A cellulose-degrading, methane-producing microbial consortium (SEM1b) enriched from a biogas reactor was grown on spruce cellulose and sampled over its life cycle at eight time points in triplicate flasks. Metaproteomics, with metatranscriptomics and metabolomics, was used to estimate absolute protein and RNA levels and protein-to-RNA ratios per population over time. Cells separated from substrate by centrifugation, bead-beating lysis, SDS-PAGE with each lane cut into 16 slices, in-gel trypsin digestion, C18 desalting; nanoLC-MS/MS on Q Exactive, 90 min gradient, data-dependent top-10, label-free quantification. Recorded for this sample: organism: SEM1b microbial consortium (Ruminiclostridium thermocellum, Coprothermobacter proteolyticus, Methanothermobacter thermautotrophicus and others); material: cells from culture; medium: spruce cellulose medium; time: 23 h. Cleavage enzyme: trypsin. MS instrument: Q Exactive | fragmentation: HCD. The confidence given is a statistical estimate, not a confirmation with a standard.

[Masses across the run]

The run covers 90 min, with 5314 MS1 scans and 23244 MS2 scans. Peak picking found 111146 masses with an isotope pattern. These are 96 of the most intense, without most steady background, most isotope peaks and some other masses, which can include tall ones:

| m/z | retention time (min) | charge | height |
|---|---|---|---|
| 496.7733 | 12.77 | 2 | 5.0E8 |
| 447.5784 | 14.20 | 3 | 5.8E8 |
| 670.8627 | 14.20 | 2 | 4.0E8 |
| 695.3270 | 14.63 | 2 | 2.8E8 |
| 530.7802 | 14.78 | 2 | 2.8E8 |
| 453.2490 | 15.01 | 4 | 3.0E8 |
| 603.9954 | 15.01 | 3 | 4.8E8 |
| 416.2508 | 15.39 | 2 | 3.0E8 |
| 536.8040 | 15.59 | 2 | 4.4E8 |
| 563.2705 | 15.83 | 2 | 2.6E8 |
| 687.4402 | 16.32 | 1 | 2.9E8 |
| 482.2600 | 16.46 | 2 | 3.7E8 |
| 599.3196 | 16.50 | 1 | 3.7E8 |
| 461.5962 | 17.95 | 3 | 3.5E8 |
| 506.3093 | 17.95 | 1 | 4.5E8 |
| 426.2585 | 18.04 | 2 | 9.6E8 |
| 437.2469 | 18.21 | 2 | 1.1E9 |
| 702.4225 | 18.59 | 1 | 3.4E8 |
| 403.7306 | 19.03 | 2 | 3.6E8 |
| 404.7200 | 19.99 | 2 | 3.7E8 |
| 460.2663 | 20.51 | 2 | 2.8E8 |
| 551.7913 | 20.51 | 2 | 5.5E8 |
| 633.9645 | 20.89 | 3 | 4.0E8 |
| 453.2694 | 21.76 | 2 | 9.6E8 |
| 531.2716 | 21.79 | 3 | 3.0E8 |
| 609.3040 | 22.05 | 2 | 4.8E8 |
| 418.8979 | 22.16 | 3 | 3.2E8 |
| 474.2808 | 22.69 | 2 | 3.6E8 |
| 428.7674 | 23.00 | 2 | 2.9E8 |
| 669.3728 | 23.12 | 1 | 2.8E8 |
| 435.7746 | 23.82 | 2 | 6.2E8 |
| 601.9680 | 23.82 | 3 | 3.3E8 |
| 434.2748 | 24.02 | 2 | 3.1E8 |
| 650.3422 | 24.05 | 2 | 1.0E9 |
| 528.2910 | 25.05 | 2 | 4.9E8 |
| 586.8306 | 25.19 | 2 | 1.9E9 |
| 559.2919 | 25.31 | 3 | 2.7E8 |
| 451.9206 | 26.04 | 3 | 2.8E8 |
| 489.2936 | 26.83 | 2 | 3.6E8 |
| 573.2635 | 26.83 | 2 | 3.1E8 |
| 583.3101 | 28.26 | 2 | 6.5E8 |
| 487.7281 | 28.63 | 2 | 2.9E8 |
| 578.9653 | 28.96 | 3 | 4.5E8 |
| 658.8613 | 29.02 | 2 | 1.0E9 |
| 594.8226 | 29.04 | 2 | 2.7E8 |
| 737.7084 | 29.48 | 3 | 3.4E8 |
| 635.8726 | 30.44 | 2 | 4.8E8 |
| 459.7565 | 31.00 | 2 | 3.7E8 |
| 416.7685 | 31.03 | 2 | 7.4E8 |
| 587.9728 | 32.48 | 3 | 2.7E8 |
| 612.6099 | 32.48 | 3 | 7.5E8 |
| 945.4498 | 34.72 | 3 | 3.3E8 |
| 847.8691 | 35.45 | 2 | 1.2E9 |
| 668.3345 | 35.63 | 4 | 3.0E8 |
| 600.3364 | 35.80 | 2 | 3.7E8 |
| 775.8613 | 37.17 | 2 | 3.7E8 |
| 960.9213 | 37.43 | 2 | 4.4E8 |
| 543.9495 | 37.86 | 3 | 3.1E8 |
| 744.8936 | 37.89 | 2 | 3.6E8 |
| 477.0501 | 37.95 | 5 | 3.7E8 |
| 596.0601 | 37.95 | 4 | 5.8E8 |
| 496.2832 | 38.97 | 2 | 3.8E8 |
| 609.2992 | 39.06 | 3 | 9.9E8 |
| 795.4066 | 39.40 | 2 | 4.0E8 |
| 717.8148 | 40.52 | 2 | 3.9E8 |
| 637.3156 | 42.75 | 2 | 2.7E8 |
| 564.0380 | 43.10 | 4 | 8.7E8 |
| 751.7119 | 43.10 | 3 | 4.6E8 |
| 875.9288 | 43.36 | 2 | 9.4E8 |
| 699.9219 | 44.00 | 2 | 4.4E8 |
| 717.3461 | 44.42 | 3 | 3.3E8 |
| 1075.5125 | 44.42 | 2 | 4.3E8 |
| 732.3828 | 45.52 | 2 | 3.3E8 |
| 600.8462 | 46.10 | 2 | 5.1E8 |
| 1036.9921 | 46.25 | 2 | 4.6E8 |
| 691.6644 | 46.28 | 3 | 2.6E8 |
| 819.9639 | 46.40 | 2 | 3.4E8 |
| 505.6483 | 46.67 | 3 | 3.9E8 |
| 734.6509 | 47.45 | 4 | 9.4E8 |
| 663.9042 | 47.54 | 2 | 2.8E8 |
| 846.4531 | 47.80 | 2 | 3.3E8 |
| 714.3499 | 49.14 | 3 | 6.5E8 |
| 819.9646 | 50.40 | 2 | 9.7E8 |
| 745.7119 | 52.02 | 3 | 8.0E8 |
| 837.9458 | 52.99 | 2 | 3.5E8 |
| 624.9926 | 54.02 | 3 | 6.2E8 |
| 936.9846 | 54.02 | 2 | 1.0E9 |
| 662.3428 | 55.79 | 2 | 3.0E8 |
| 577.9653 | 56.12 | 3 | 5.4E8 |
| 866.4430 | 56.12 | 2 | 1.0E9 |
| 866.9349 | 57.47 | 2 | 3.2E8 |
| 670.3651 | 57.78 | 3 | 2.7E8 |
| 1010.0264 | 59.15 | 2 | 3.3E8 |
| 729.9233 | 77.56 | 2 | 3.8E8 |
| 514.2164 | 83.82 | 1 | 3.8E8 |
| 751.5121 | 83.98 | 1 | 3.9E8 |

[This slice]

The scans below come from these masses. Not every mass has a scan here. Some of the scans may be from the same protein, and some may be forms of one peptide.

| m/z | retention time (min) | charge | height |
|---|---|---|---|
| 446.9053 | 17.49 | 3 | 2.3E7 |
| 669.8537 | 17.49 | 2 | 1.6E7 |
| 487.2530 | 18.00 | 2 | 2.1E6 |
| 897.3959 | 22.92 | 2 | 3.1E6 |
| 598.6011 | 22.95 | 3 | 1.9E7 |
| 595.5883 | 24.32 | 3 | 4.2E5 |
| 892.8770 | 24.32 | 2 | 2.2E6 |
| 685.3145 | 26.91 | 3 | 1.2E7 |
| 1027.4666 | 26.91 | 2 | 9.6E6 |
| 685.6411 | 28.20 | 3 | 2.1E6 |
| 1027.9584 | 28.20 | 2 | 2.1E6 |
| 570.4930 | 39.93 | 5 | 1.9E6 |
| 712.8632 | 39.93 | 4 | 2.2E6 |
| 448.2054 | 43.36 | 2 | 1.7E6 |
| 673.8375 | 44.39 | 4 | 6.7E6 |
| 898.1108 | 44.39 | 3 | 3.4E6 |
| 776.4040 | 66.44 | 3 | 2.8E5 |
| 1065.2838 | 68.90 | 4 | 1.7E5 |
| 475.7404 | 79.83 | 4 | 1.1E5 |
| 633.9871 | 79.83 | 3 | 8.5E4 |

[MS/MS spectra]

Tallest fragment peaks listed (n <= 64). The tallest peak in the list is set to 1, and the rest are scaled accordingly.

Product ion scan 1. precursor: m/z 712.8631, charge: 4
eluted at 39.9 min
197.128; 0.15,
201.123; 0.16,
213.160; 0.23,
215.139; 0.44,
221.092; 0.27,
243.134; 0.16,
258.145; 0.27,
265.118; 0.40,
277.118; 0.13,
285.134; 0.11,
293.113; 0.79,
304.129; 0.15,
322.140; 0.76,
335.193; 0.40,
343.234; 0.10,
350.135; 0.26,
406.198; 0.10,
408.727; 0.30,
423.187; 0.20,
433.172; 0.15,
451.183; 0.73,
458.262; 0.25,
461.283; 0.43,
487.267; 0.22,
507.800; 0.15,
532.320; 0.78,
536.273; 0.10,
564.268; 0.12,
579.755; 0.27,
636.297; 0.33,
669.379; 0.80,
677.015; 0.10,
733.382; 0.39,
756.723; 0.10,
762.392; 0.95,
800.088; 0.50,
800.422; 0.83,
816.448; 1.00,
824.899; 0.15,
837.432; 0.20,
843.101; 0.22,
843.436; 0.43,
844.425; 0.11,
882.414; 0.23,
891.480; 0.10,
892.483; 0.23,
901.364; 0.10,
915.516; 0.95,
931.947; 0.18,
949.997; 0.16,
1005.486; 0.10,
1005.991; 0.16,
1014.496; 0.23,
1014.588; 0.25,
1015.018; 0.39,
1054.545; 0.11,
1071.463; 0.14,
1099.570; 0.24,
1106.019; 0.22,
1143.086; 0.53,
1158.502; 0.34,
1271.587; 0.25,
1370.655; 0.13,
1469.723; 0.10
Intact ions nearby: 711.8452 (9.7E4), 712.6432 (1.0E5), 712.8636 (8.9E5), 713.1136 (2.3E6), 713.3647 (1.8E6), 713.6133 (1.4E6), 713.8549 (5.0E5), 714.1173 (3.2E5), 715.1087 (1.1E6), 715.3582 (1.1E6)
Rank 1: TGYEISGIEDAERDANIVVFHAGTKR (confidence 0.90)
Source protein: Phosphoribosylamine--glycine ligase (purD, A3DEU8, Acetivibrio thermocellus)
Explained peaks: 201.123 = internal-IS, 213.160 = internal-IV, 215.139 = internal-EI-CO, 221.092 = internal-GY, 243.134 = internal-EI, 258.145 = internal-ISG, 265.118 = internal-YE-CO, 285.134 = internal-FH, 293.113 = internal-YE, 304.129 = b3-H2O, 322.140 = b3, 335.193 = y6++, 350.135 = internal-GYE, 406.198 = internal-YEI, 408.727 = y7++, 423.187 = a4, 433.172 = b4-H2O, 451.183 = b4, 458.262 = y8++, 461.283 = y4, 507.800 = y9++, 532.320 = y5, 536.273 = a5, 564.268 = b5, 669.379 = y6, 733.382 = y20+++, 762.392 = y21+++, 800.088 = y22+++, 800.422 = y22+++ isotope, 816.448 = y7, 843.101 = y23+++, 843.436 = y23+++ isotope, 892.483 = y16++, 915.516 = y8, 949.997 = y17++, 1014.588 = y9, 1099.570 = y20++, 1143.086 = y21++

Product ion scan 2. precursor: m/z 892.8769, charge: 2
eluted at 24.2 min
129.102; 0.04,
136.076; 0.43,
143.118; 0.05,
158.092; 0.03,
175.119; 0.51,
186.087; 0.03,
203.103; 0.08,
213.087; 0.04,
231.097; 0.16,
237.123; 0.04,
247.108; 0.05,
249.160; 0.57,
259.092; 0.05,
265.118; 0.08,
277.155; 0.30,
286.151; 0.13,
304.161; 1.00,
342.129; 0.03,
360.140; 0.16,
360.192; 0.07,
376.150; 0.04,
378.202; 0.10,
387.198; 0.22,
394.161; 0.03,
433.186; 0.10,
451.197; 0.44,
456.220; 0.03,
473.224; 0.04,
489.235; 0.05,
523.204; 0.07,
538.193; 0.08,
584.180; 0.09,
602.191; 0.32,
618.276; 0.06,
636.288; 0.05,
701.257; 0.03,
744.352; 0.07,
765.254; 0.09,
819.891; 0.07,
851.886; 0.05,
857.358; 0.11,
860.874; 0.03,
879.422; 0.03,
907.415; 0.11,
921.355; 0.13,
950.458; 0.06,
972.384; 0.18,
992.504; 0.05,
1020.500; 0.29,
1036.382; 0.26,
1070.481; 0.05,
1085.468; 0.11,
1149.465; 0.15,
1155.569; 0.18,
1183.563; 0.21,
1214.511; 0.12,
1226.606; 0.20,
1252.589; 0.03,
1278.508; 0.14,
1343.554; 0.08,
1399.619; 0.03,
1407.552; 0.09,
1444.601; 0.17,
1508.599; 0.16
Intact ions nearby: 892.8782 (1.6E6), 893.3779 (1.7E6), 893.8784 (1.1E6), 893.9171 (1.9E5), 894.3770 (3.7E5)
Rank 1: IYTEEIDRYC[+47.9847]M[+15.9949]ER (confidence 0.90)
Source protein: Phosphoribosylamine--glycine ligase (purD, A3DEU8, Acetivibrio thermocellus)
Explained peaks: 136.076 = immonium Y, 158.092 = y1-NH3, 175.119 = y1, 203.103 = internal-TE-CO, 213.087 = internal-TE-H2O, 231.097 = internal-TE, 237.123 = internal-YT-CO, 247.108 = internal-YT-H2O, 249.160 = a2, 259.092 = internal-EE, 265.118 = internal-YT, 277.155 = b2, 286.151 = y2-H2O, 304.161 = y2, 342.129 = internal-TEE-H2O, 360.140 = internal-TEE, 360.192 = b3-H2O, 376.150 = internal-YTE-H2O, 378.202 = b3, 387.198 = y3-CH4SO, 394.161 = internal-YTE, 433.186 = y3-H2O, 451.197 = y3, 473.224 = internal-TEEI, 489.235 = b4-H2O, 523.204 = internal-YTEE, 538.193 = y4-CH4SO, 584.180 = y4-H2O, 602.191 = y4, 618.276 = b5-H2O, 636.288 = b5, 701.257 = y5-CH4SO, 765.254 = y5, 857.358 = y6-CH4SO, 860.874 = parent-CH4SO++, 921.355 = y6, 972.384 = y7-CH4SO, 992.504 = a8, 1020.500 = b8, 1036.382 = y7, 1085.468 = y8-CH4SO, 1149.465 = y8, 1155.569 = a9, 1183.563 = b9, 1214.511 = y9-CH4SO, 1278.508 = y9, 1343.554 = y10-CH4SO, 1407.552 = y10, 1444.601 = y11-CH4SO, 1508.599 = y11

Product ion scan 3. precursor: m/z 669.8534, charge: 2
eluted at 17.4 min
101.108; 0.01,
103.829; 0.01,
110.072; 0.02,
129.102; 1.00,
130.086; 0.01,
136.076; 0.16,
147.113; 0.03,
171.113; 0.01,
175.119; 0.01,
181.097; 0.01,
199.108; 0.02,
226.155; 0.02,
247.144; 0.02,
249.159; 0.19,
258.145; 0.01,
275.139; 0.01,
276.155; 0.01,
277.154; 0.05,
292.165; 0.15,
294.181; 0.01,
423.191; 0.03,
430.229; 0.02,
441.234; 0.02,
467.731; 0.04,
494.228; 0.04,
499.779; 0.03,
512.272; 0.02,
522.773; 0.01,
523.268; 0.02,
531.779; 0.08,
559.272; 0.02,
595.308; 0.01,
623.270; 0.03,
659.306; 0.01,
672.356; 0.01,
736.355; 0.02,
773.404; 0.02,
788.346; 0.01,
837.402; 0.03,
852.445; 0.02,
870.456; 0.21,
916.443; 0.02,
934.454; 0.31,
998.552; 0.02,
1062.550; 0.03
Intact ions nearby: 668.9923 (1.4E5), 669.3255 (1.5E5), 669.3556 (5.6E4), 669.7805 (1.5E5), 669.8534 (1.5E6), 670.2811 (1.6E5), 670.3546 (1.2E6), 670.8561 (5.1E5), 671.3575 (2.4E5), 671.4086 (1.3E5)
Rank 1: IYKPTIEAM[+15.9949]EK (confidence 0.99)
Source protein: Phosphoribosylamine--glycine ligase (purD, A3DEU8, Acetivibrio thermocellus)
Explained peaks: 101.108 = immonium K, 129.102 = y1-H2O, 130.086 = y1-NH3, 136.076 = immonium Y, 147.113 = y1, 249.159 = a2, 258.145 = y2-H2O, 276.155 = y2, 277.154 = b2, 423.191 = y3, 430.229 = y4-CH4SO, 441.234 = internal-PTIE, 467.731 = y8++, 494.228 = y4, 499.779 = y9-CH4SO++, 512.272 = internal-PTIEA, 522.773 = y9-H2O++, 523.268 = b9-H2O++, 531.779 = y9++, 559.272 = y5-CH4SO, 623.270 = y5, 659.306 = internal-PTIEAM[+15.9949], 672.356 = y6-CH4SO, 736.355 = y6, 773.404 = y7-CH4SO, 837.402 = y7, 870.456 = y8-CH4SO, 916.443 = y8-H2O, 934.454 = y8, 998.552 = y9-CH4SO, 1062.550 = y9

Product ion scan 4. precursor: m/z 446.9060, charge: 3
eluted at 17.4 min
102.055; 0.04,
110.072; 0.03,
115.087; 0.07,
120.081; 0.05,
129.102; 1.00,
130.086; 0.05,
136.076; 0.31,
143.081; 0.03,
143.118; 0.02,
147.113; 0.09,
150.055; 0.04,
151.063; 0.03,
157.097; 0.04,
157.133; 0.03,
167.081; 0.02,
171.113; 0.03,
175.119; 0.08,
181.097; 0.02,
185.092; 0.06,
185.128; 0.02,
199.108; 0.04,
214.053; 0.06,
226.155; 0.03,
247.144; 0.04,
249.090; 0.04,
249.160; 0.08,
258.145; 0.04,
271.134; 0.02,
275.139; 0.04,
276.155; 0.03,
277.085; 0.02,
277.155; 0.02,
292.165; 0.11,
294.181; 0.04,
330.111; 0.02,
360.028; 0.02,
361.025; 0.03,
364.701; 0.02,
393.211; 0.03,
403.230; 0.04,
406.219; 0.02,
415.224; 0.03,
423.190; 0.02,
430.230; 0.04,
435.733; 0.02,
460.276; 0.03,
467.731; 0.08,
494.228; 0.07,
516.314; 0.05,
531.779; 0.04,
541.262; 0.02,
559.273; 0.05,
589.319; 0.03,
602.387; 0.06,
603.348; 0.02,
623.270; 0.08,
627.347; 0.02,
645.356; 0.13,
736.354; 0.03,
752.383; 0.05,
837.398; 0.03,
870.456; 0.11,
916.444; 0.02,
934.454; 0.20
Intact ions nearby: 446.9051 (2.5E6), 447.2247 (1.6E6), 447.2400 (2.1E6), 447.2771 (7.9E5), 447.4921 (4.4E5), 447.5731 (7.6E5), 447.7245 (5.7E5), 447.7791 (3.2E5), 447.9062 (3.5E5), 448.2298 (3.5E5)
Same neutral mass as scan 3, at another charge and at about the same time. Shared peaks include scan 3's y3, y4, y5, y6, y7, y8, y8++ and y9++.
Rank 1: IYKPTIEAM[+15.9949]EK (confidence 0.99)
Source protein: Phosphoribosylamine--glycine ligase (purD, A3DEU8, Acetivibrio thermocellus)
Explained peaks: 102.055 = immonium E, 129.102 = y1-H2O, 130.086 = y1-NH3, 136.076 = immonium Y, 147.113 = y1, 249.160 = a2, 258.145 = y2-H2O, 276.155 = y2, 277.155 = b2, 423.190 = y3, 430.230 = y4-CH4SO, 435.733 = y8-CH4SO++, 467.731 = y8++, 494.228 = y4, 531.779 = y9++, 559.273 = y5-CH4SO, 603.348 = b5, 623.270 = y5, 736.354 = y6, 837.398 = y7, 870.456 = y8-CH4SO, 916.444 = y8-H2O, 934.454 = y8

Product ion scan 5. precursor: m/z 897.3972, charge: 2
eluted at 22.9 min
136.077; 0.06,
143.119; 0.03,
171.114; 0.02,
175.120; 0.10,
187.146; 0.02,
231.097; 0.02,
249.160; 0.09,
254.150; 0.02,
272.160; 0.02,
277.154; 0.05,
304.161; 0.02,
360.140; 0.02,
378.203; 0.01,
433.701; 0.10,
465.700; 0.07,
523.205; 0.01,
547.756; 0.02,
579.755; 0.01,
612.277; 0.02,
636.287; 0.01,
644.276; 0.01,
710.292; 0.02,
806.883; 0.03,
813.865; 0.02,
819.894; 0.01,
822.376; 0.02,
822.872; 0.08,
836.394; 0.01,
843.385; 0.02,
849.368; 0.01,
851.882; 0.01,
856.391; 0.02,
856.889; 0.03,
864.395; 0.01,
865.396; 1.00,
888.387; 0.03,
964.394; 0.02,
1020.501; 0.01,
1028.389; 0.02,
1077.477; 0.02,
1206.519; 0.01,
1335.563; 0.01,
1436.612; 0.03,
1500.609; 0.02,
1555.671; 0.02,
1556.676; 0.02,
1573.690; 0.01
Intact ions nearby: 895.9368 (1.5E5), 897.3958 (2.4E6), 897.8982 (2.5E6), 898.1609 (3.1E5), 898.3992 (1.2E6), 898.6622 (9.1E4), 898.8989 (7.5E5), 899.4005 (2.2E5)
Compared with scan 2, the neutral mass is about 9.04 Da heavier. The peaks in common include scan 2's b2, b3, b5, b8, y1 and y2.
Rank 1: IYTEEIDRYC[+57.0215]M[+15.9949]ER (confidence 0.99)
Source protein: Phosphoribosylamine--glycine ligase (purD, A3DEU8, Acetivibrio thermocellus)
Explained peaks: 136.077 = immonium Y, 175.120 = y1, 249.160 = a2, 277.154 = b2, 304.161 = y2, 360.140 = internal-TEE, 378.203 = b3, 433.701 = y6-CH4SO++, 465.700 = y6++, 523.205 = internal-YTEE, 547.756 = y8-CH4SO++, 579.755 = y8++, 612.277 = y9-CH4SO++, 636.287 = b5, 644.276 = y9++, 710.292 = y5-CH4SO, 864.395 = b7, 865.396 = parent-CH4SO++, 888.387 = parent-H2O++, 1020.501 = b8, 1028.389 = y7-NH3, 1500.609 = y11-NH3, 1555.671 = b12-CH4SO, 1556.676 = b12-CH4SO isotope

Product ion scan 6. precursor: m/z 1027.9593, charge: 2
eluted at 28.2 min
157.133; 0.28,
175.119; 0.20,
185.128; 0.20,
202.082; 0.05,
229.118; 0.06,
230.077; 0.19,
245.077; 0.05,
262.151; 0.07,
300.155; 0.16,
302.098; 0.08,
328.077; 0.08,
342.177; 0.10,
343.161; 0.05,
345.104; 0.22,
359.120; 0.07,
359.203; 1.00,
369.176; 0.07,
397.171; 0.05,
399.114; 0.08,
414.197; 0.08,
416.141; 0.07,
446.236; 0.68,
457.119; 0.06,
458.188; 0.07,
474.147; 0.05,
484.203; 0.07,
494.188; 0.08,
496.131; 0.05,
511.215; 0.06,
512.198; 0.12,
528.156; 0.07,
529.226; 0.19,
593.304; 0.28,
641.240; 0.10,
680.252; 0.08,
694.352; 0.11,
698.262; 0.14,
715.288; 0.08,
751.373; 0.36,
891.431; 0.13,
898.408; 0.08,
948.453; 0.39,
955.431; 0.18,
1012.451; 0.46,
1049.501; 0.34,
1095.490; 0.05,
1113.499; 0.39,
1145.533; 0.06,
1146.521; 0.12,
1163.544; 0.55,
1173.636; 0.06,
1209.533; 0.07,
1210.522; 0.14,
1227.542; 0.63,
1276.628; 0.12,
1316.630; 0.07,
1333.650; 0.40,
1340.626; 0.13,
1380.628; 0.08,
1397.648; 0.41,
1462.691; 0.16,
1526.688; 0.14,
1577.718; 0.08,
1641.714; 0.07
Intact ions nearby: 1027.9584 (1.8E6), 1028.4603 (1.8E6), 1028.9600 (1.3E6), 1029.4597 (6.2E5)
Rank 1: ALDNDQ[+0.9840]GLNTGGM[+15.9949]GTFSPSR (confidence 0.99)
Source protein: Phosphoribosylamine--glycine ligase (purD, A3DEU8, Acetivibrio thermocellus)
Explained peaks: 157.133 = a2, 175.119 = y1, 185.128 = b2, 202.082 = internal-DN-CO, 229.118 = internal-LD, 230.077 = internal-DN, 245.077 = internal-DQ[+0.9840], 262.151 = y2, 300.155 = b3, 302.098 = internal-DQ[+0.9840]G, 342.177 = y3-NH3, 343.161 = internal-LDN, 345.104 = internal-DND, 359.120 = internal-NDQ[+0.9840], 359.203 = y3, 397.171 = b4-NH3, 414.197 = b4, 416.141 = internal-NDQ[+0.9840]G, 446.236 = y4, 458.188 = internal-LDND, 474.147 = internal-DNDQ[+0.9840], 511.215 = b5-H2O, 512.198 = b5-NH3, 529.226 = b5, 593.304 = y5, 641.240 = b6-NH3, 694.352 = y6, 698.262 = b7-NH3, 715.288 = b7, 751.373 = y7, 891.431 = y9-CH4SO, 898.408 = y8, 948.453 = y10-CH4SO, 955.431 = y9, 1012.451 = y10, 1049.501 = y11-CH4SO, 1095.490 = y11-H2O, 1113.499 = y11, 1163.544 = y12-CH4SO, 1209.533 = y12-H2O, 1210.522 = y12-NH3, 1227.542 = y12, 1276.628 = y13-CH4SO, 1333.650 = y14-CH4SO, 1340.626 = y13, 1380.628 = y14-NH3, 1397.648 = y14, 1462.691 = y15-CH4SO, 1526.688 = y15, 1577.718 = y16-CH4SO, 1641.714 = y16

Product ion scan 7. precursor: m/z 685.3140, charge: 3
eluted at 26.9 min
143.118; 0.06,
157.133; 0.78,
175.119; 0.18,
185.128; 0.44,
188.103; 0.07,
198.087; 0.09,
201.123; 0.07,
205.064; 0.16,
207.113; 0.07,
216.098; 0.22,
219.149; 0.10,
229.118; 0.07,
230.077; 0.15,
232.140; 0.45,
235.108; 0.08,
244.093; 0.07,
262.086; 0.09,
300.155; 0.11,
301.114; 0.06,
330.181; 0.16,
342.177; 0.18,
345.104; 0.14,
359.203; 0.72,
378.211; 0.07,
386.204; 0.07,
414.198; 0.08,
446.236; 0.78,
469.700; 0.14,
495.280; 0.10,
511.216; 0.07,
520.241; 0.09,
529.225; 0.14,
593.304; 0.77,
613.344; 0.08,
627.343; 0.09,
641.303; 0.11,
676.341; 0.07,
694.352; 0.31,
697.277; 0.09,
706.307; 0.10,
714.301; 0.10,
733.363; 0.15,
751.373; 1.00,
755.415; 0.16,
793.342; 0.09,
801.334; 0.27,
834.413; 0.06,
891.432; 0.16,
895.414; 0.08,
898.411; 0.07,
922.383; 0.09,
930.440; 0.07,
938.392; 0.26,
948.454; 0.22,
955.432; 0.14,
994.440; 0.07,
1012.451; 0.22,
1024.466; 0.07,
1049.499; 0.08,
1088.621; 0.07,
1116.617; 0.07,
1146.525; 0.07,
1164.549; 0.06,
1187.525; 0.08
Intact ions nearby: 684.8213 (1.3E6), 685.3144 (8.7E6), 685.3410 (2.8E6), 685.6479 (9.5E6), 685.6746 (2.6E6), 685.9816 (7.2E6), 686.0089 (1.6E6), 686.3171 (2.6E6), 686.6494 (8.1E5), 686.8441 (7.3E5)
Relative to scan 6, the neutral mass is about 0.98 Da lighter. Recurring here: that scan's y3, y4, y5, y6, y7, y8, y9 and y10. Shifted by that mass: scan 6's b7 to 714.301.
Rank 1: ALDNDQGLNTGGM[+15.9949]GTFSPSR (confidence 0.99)
Source protein: Phosphoribosylamine--glycine ligase (purD, A3DEU8, Acetivibrio thermocellus)
Explained peaks: 157.133 = a2, 175.119 = y1, 185.128 = b2, 188.103 = internal-NT-CO, 198.087 = internal-NT-H2O, 201.123 = internal-LD-CO, 205.064 = internal-GM[+15.9949], 207.113 = internal-FS-CO, 216.098 = internal-NT, 229.118 = internal-LD, 230.077 = internal-DN, 235.108 = internal-FS, 244.093 = internal-DQ, 262.086 = internal-GGM[+15.9949], 300.155 = b3, 301.114 = internal-DQG, 342.177 = y3-NH3, 345.104 = internal-DND, 359.203 = y3, 386.204 = a4, 414.198 = b4, 446.236 = y4, 511.216 = b5-H2O, 529.225 = b5, 593.304 = y5, 676.341 = y6-H2O, 694.352 = y6, 697.277 = b7-NH3, 714.301 = b7, 733.363 = y7-H2O, 751.373 = y7, 834.413 = y8-CH4SO, 891.432 = y9-CH4SO, 898.411 = y8, 948.454 = y10-CH4SO, 955.432 = y9, 994.440 = y10-H2O, 1012.451 = y10, 1024.466 = b10-H2O, 1049.499 = y11-CH4SO

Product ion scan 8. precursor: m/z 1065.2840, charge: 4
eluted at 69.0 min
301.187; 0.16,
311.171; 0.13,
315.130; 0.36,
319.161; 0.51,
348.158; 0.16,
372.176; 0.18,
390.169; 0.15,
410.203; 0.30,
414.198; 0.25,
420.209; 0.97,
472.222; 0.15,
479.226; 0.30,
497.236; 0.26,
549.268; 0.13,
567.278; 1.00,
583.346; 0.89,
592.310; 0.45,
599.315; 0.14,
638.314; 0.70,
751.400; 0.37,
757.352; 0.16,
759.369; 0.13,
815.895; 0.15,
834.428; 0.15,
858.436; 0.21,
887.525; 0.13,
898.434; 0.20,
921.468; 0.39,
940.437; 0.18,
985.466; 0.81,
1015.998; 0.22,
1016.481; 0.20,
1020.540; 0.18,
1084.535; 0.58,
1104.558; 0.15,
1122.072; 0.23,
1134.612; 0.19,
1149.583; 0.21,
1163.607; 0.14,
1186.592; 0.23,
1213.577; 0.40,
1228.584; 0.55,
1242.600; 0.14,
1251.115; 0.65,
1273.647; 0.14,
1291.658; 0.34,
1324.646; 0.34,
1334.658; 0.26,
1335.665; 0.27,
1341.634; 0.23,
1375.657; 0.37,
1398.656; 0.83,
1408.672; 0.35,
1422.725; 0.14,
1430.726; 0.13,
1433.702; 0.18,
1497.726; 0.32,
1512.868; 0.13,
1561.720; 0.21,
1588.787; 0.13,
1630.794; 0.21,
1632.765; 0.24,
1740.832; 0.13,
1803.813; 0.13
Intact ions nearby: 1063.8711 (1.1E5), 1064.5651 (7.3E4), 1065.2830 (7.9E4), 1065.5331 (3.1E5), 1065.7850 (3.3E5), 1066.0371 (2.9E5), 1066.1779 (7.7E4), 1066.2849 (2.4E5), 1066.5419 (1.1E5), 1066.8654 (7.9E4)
Rank 1: [-17.0265]-QAVQSIM[+15.9949]EDKVFGEAGNKVVIEEFLVGQEVSM[+15.9949]LAFTDGK (confidence 0.99)
Source protein: Phosphoribosylamine--glycine ligase (purD, A3DEU8, Acetivibrio thermocellus)
Explained peaks: 315.130 = internal-GQE, 319.161 = y3, 348.158 = internal-SIM[+15.9949], 372.176 = internal-IEE, 390.169 = internal-IM[+15.9949]E, 410.203 = b4, 414.198 = internal-VGQE, 420.209 = y4, 479.226 = b5-H2O, 497.236 = b5, 549.268 = y5-H2O, 567.278 = y5, 592.310 = b6-H2O, 638.314 = y6, 751.400 = y7, 757.352 = b7, 898.434 = y8, 921.468 = y9-CH4SO, 985.466 = y9, 1015.998 = b19++, 1020.540 = y10-CH4SO, 1084.535 = y10, 1122.072 = b21++, 1149.583 = y11-CH4SO, 1186.592 = b22++, 1213.577 = y11, 1228.584 = b11, 1242.600 = b23-NH3++, 1251.115 = b23++, 1324.646 = b24++, 1334.658 = y13-CH4SO, 1335.665 = y13-CH4SO isotope, 1341.634 = y12, 1375.657 = b12, 1398.656 = y13, 1430.726 = b26++, 1433.702 = y27-NH3++, 1497.726 = y14, 1561.720 = b14, 1632.765 = b15, 1803.813 = b17

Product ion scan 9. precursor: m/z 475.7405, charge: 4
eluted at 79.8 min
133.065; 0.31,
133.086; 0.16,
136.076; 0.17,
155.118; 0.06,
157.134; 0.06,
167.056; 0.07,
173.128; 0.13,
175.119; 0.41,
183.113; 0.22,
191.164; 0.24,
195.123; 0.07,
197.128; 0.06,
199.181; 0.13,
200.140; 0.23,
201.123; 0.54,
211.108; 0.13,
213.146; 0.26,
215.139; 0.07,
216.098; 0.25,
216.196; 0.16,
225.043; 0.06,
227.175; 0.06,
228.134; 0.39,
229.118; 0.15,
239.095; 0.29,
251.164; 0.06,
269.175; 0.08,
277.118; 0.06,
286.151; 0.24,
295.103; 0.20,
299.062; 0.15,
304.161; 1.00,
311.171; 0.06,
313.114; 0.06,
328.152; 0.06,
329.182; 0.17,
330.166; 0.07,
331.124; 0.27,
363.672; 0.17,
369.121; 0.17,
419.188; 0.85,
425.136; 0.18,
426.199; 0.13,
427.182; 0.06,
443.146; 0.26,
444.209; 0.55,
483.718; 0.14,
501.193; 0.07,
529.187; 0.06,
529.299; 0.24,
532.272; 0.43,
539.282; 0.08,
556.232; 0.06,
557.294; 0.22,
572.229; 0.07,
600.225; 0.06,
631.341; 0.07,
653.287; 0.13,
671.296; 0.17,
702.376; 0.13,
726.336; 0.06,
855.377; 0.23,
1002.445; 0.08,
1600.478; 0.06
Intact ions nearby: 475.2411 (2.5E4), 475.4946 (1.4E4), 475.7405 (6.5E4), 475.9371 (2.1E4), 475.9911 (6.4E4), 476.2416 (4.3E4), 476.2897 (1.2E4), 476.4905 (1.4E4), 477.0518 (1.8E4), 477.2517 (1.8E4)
Rank 1: LNTDIIDIFEAVIDER + an aluminium ion in place of three protons (+23.958 Da) (site open) (confidence 0.90)
Source protein: Phosphoribosylamine--glycine ligase (purD, A3DEU8, Acetivibrio thermocellus)
Explained peaks: 175.119 = y1, 199.181 = internal-II-CO, 200.140 = a2, 201.123 = internal-DI-CO, 211.108 = b2-NH3, 216.098 = internal-NT, 227.175 = internal-II, 228.134 = b2, 229.118 = internal-DI, 277.118 = internal-FE, 286.151 = y2-H2O, 304.161 = y2, 311.171 = b3-H2O, 313.114 = internal-NTD-H2O, 328.152 = y5++, 329.182 = b3, 330.166 = internal-TDI, 331.124 = internal-NTD, 363.672 = y6++, 419.188 = y7-H2O++, 425.136 = y3-H2O, 426.199 = b4-H2O, 427.182 = b4-NH3, 443.146 = y3, 444.209 = b4, 529.299 = a5, 539.282 = b5-H2O, 556.232 = y4, 557.294 = b5, 726.336 = y6, 855.377 = y7, 1002.445 = y8

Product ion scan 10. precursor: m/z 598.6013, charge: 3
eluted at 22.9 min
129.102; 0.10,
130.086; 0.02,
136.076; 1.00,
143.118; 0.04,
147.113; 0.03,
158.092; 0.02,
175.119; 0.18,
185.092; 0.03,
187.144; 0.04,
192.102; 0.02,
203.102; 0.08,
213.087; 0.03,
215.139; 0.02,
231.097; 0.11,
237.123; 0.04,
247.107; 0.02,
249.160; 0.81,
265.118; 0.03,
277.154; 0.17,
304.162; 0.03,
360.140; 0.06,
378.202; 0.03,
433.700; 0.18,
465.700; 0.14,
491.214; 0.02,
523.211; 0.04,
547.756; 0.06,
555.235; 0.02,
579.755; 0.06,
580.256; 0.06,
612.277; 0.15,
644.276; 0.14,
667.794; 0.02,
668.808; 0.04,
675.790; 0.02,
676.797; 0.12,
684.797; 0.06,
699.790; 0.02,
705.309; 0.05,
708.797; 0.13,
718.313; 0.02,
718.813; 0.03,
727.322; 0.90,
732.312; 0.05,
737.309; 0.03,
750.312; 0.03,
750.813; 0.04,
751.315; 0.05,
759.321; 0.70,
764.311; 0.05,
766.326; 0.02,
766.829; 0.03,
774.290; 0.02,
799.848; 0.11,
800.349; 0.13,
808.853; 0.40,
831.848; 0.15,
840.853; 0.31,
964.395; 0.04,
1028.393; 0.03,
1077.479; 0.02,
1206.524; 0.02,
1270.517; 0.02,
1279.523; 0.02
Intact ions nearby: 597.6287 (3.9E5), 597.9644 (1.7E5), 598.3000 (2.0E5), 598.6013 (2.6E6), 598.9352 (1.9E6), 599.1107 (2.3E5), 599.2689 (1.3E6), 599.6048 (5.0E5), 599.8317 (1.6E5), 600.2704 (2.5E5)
The same neutral mass as scan 5, at another charge and at about the same time. Shared peaks include that scan's b2, b3, y1, y2, y6++, y8++ and y9++.
Rank 1: IYTEEIDRYC[+57.0215]M[+15.9949]ER (confidence 0.99)
Source protein: Phosphoribosylamine--glycine ligase (purD, A3DEU8, Acetivibrio thermocellus)
Explained peaks: 136.076 = immonium Y, 158.092 = y1-NH3, 175.119 = y1, 203.102 = internal-TE-CO, 213.087 = internal-TE-H2O, 231.097 = internal-TE, 237.123 = internal-YT-CO, 247.107 = internal-YT-H2O, 249.160 = a2, 265.118 = internal-YT, 277.154 = b2, 304.162 = y2, 360.140 = internal-TEE, 378.202 = b3, 433.700 = y6-CH4SO++, 465.700 = y6++, 491.214 = y7-CH4SO++, 523.211 = y7++, 547.756 = y8-CH4SO++, 579.755 = y8++, 580.256 = y8++ isotope, 612.277 = y9-CH4SO++, 644.276 = y9++, 676.797 = y10-CH4SO++, 699.790 = y10-H2O++, 708.797 = y10++, 727.322 = y11-CH4SO++, 737.309 = b11-NH3++, 750.312 = y11-H2O++, 750.813 = y11-NH3++, 751.315 = y11-NH3++ isotope, 759.321 = y11++, 774.290 = y5, 808.853 = y12-CH4SO++, 831.848 = y12-H2O++, 840.853 = y12++, 1028.393 = y7-NH3, 1270.517 = y9-NH3

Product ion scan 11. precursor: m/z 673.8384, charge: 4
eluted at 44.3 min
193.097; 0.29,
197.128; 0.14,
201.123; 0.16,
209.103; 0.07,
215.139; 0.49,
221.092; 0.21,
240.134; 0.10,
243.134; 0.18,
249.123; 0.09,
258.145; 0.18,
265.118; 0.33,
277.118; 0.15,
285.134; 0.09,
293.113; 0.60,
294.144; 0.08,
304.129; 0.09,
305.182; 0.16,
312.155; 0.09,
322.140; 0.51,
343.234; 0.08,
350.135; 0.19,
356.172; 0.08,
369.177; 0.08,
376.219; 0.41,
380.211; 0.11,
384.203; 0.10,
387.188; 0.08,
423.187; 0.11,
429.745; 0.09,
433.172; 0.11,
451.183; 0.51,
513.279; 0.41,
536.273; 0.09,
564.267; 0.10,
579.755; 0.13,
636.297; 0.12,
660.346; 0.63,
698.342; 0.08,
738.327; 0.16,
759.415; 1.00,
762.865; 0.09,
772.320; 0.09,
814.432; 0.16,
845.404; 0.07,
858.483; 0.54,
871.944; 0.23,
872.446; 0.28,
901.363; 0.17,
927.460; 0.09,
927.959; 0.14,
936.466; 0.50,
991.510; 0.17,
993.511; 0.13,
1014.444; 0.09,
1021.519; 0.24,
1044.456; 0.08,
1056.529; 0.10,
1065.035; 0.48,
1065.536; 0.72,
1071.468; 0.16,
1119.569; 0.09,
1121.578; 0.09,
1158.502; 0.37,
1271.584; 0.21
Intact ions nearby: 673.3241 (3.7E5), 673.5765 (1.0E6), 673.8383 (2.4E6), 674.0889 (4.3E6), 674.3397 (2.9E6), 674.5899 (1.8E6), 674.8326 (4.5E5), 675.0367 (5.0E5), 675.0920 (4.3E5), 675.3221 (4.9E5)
Relative to scan 1, the neutral mass is about 156.10 Da lighter. Shared peaks include scan 1's b3, b4 and b5. Shifted by that mass: that scan's y4 to 305.182 (y3 here), y5 to 376.219 (y4 here), y6 to 513.279 (y5 here), y7 to 660.346 (y6 here), y8 to 759.415 (y7 here).
Rank 1: TGYEISGIEDAERDANIVVFHAGTK (confidence 0.99)
Source protein: Phosphoribosylamine--glycine ligase (purD, A3DEU8, Acetivibrio thermocellus)
Explained peaks: 193.097 = internal-GY-CO, 201.123 = internal-IS, 209.103 = internal-HA, 215.139 = internal-EI-CO, 221.092 = internal-GY, 240.134 = internal-ISG-H2O, 243.134 = internal-EI, 258.145 = internal-ISG, 265.118 = internal-YE-CO, 285.134 = internal-FH, 293.113 = internal-YE, 294.144 = a3, 304.129 = b3-H2O, 305.182 = y3, 322.140 = b3, 350.135 = internal-GYE, 356.172 = internal-FHA, 376.219 = y4, 380.211 = y7++, 384.203 = internal-VFH, 387.188 = internal-EISG, 423.187 = a4, 429.745 = y8++, 433.172 = b4-H2O, 451.183 = b4, 513.279 = y5, 536.273 = a5, 564.267 = b5, 660.346 = y6, 759.415 = y7, 814.432 = y15++, 858.483 = y8, 871.944 = y16++, 872.446 = y16++ isotope, 927.460 = y17-H2O++, 927.959 = y17-NH3++, 936.466 = y17++, 1021.519 = y19++, 1056.529 = y20-NH3++, 1065.035 = y20++, 1065.536 = y20++ isotope, 1121.578 = y21++

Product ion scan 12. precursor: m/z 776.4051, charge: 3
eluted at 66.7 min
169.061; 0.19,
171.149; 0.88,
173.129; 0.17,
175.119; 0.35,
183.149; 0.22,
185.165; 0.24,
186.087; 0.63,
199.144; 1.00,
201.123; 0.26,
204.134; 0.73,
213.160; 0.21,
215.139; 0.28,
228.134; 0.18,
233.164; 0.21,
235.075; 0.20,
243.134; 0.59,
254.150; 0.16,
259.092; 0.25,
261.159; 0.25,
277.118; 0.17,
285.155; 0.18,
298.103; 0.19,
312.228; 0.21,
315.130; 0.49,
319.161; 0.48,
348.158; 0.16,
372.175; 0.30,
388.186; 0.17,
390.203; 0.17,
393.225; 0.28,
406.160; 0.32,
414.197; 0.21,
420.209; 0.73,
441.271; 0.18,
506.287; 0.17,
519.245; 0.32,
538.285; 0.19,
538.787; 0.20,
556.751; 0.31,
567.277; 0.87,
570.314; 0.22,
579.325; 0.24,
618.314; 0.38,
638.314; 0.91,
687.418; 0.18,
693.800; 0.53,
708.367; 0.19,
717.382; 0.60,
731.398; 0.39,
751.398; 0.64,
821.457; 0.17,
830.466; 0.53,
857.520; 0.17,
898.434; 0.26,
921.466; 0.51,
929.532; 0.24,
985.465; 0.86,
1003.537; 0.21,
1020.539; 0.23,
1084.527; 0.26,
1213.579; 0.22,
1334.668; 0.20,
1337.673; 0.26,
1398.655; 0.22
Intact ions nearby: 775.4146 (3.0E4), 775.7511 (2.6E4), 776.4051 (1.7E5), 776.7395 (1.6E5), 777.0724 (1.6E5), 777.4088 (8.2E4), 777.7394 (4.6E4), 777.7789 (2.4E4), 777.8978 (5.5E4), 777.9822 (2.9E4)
Against scan 8, the neutral mass is about 1930.91 Da lighter. The peaks in common include scan 8's y5, y6, y7, y8, y9, y10, y11 and y13.
Rank 1: VVIEEFLVGQEVSM[+15.9949]LAFTDGK (confidence 0.99)
Source protein: Phosphoribosylamine--glycine ligase (purD, A3DEU8, Acetivibrio thermocellus)
Explained peaks: 171.149 = a2, 185.165 = internal-VI-CO, 186.087 = internal-GQ, 199.144 = b2, 204.134 = y2, 213.160 = internal-VI, 215.139 = internal-IE-CO, 233.164 = internal-FL-CO, 235.075 = internal-SM[+15.9949], 243.134 = internal-IE, 259.092 = internal-EE, 261.159 = internal-FL, 277.118 = internal-EF, 285.155 = internal-VGQ, 312.228 = b3, 315.130 = internal-GQE, 319.161 = y3, 348.158 = internal-SM[+15.9949]L, 372.175 = internal-IEE, 390.203 = internal-EFL, 406.160 = internal-EEF, 414.197 = internal-VGQE, 420.209 = y4, 441.271 = b4, 519.245 = internal-IEEF, 567.277 = y5, 570.314 = b5, 638.314 = y6, 717.382 = b6, 751.398 = y7, 830.466 = b7, 898.434 = y8, 921.466 = y9-CH4SO, 929.532 = b8, 985.465 = y9, 1020.539 = y10-CH4SO, 1084.527 = y10, 1213.579 = y11, 1398.655 = y13

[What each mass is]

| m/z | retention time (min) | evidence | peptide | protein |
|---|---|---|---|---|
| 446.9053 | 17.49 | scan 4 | IYKPTIEAM[+15.9949]EK | purD |
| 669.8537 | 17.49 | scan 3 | IYKPTIEAM[+15.9949]EK | purD |
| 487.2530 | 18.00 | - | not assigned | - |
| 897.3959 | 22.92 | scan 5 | IYTEEIDRYC[+57.0215]M[+15.9949]ER | purD |
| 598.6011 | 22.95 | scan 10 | IYTEEIDRYC[+57.0215]M[+15.9949]ER | purD |
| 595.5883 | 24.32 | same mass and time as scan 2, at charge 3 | IYTEEIDRYC[+47.9847]M[+15.9949]ER | purD |
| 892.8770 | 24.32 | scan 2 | IYTEEIDRYC[+47.9847]M[+15.9949]ER | purD |
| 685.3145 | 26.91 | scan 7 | ALDNDQGLNTGGM[+15.9949]GTFSPSR | purD |
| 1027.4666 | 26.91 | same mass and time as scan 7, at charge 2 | ALDNDQGLNTGGM[+15.9949]GTFSPSR | purD |
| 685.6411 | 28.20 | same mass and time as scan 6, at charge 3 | ALDNDQ[+0.9840]GLNTGGM[+15.9949]GTFSPSR | purD |
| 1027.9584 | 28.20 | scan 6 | ALDNDQ[+0.9840]GLNTGGM[+15.9949]GTFSPSR | purD |
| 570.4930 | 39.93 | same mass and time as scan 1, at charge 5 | TGYEISGIEDAERDANIVVFHAGTKR | purD |
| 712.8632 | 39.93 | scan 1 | TGYEISGIEDAERDANIVVFHAGTKR | purD |
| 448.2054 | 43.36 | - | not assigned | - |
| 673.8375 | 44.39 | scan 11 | TGYEISGIEDAERDANIVVFHAGTK | purD |
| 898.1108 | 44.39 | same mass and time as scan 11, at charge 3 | TGYEISGIEDAERDANIVVFHAGTK | purD |
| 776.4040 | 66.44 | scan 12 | VVIEEFLVGQEVSM[+15.9949]LAFTDGK | purD |
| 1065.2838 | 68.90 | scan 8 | [-17.0265]-QAVQSIM[+15.9949]EDKVFGEAGNKVVIEEFLVGQEVSM[+15.9949]LAFTDGK | purD |
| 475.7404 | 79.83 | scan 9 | LNTDIIDIFEAVIDER plus an aluminium ion in place of three protons (+23.958 Da), site not determined | purD |
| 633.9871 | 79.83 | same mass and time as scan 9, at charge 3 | LNTDIIDIFEAVIDER, carrying an aluminium ion in place of three protons (+23.958 Da) at an undetermined site | purD |

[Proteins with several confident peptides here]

- Scans 1, 2, 3, 4, 5, 6, 7, 8, 9, 10, 11 and 12: 8 peptides of Phosphoribosylamine--glycine ligase (purD, A3DEU8, Acetivibrio thermocellus). These scans cover residues 164-202, 216-259, 300-315 and 344-369 of its 419 residues.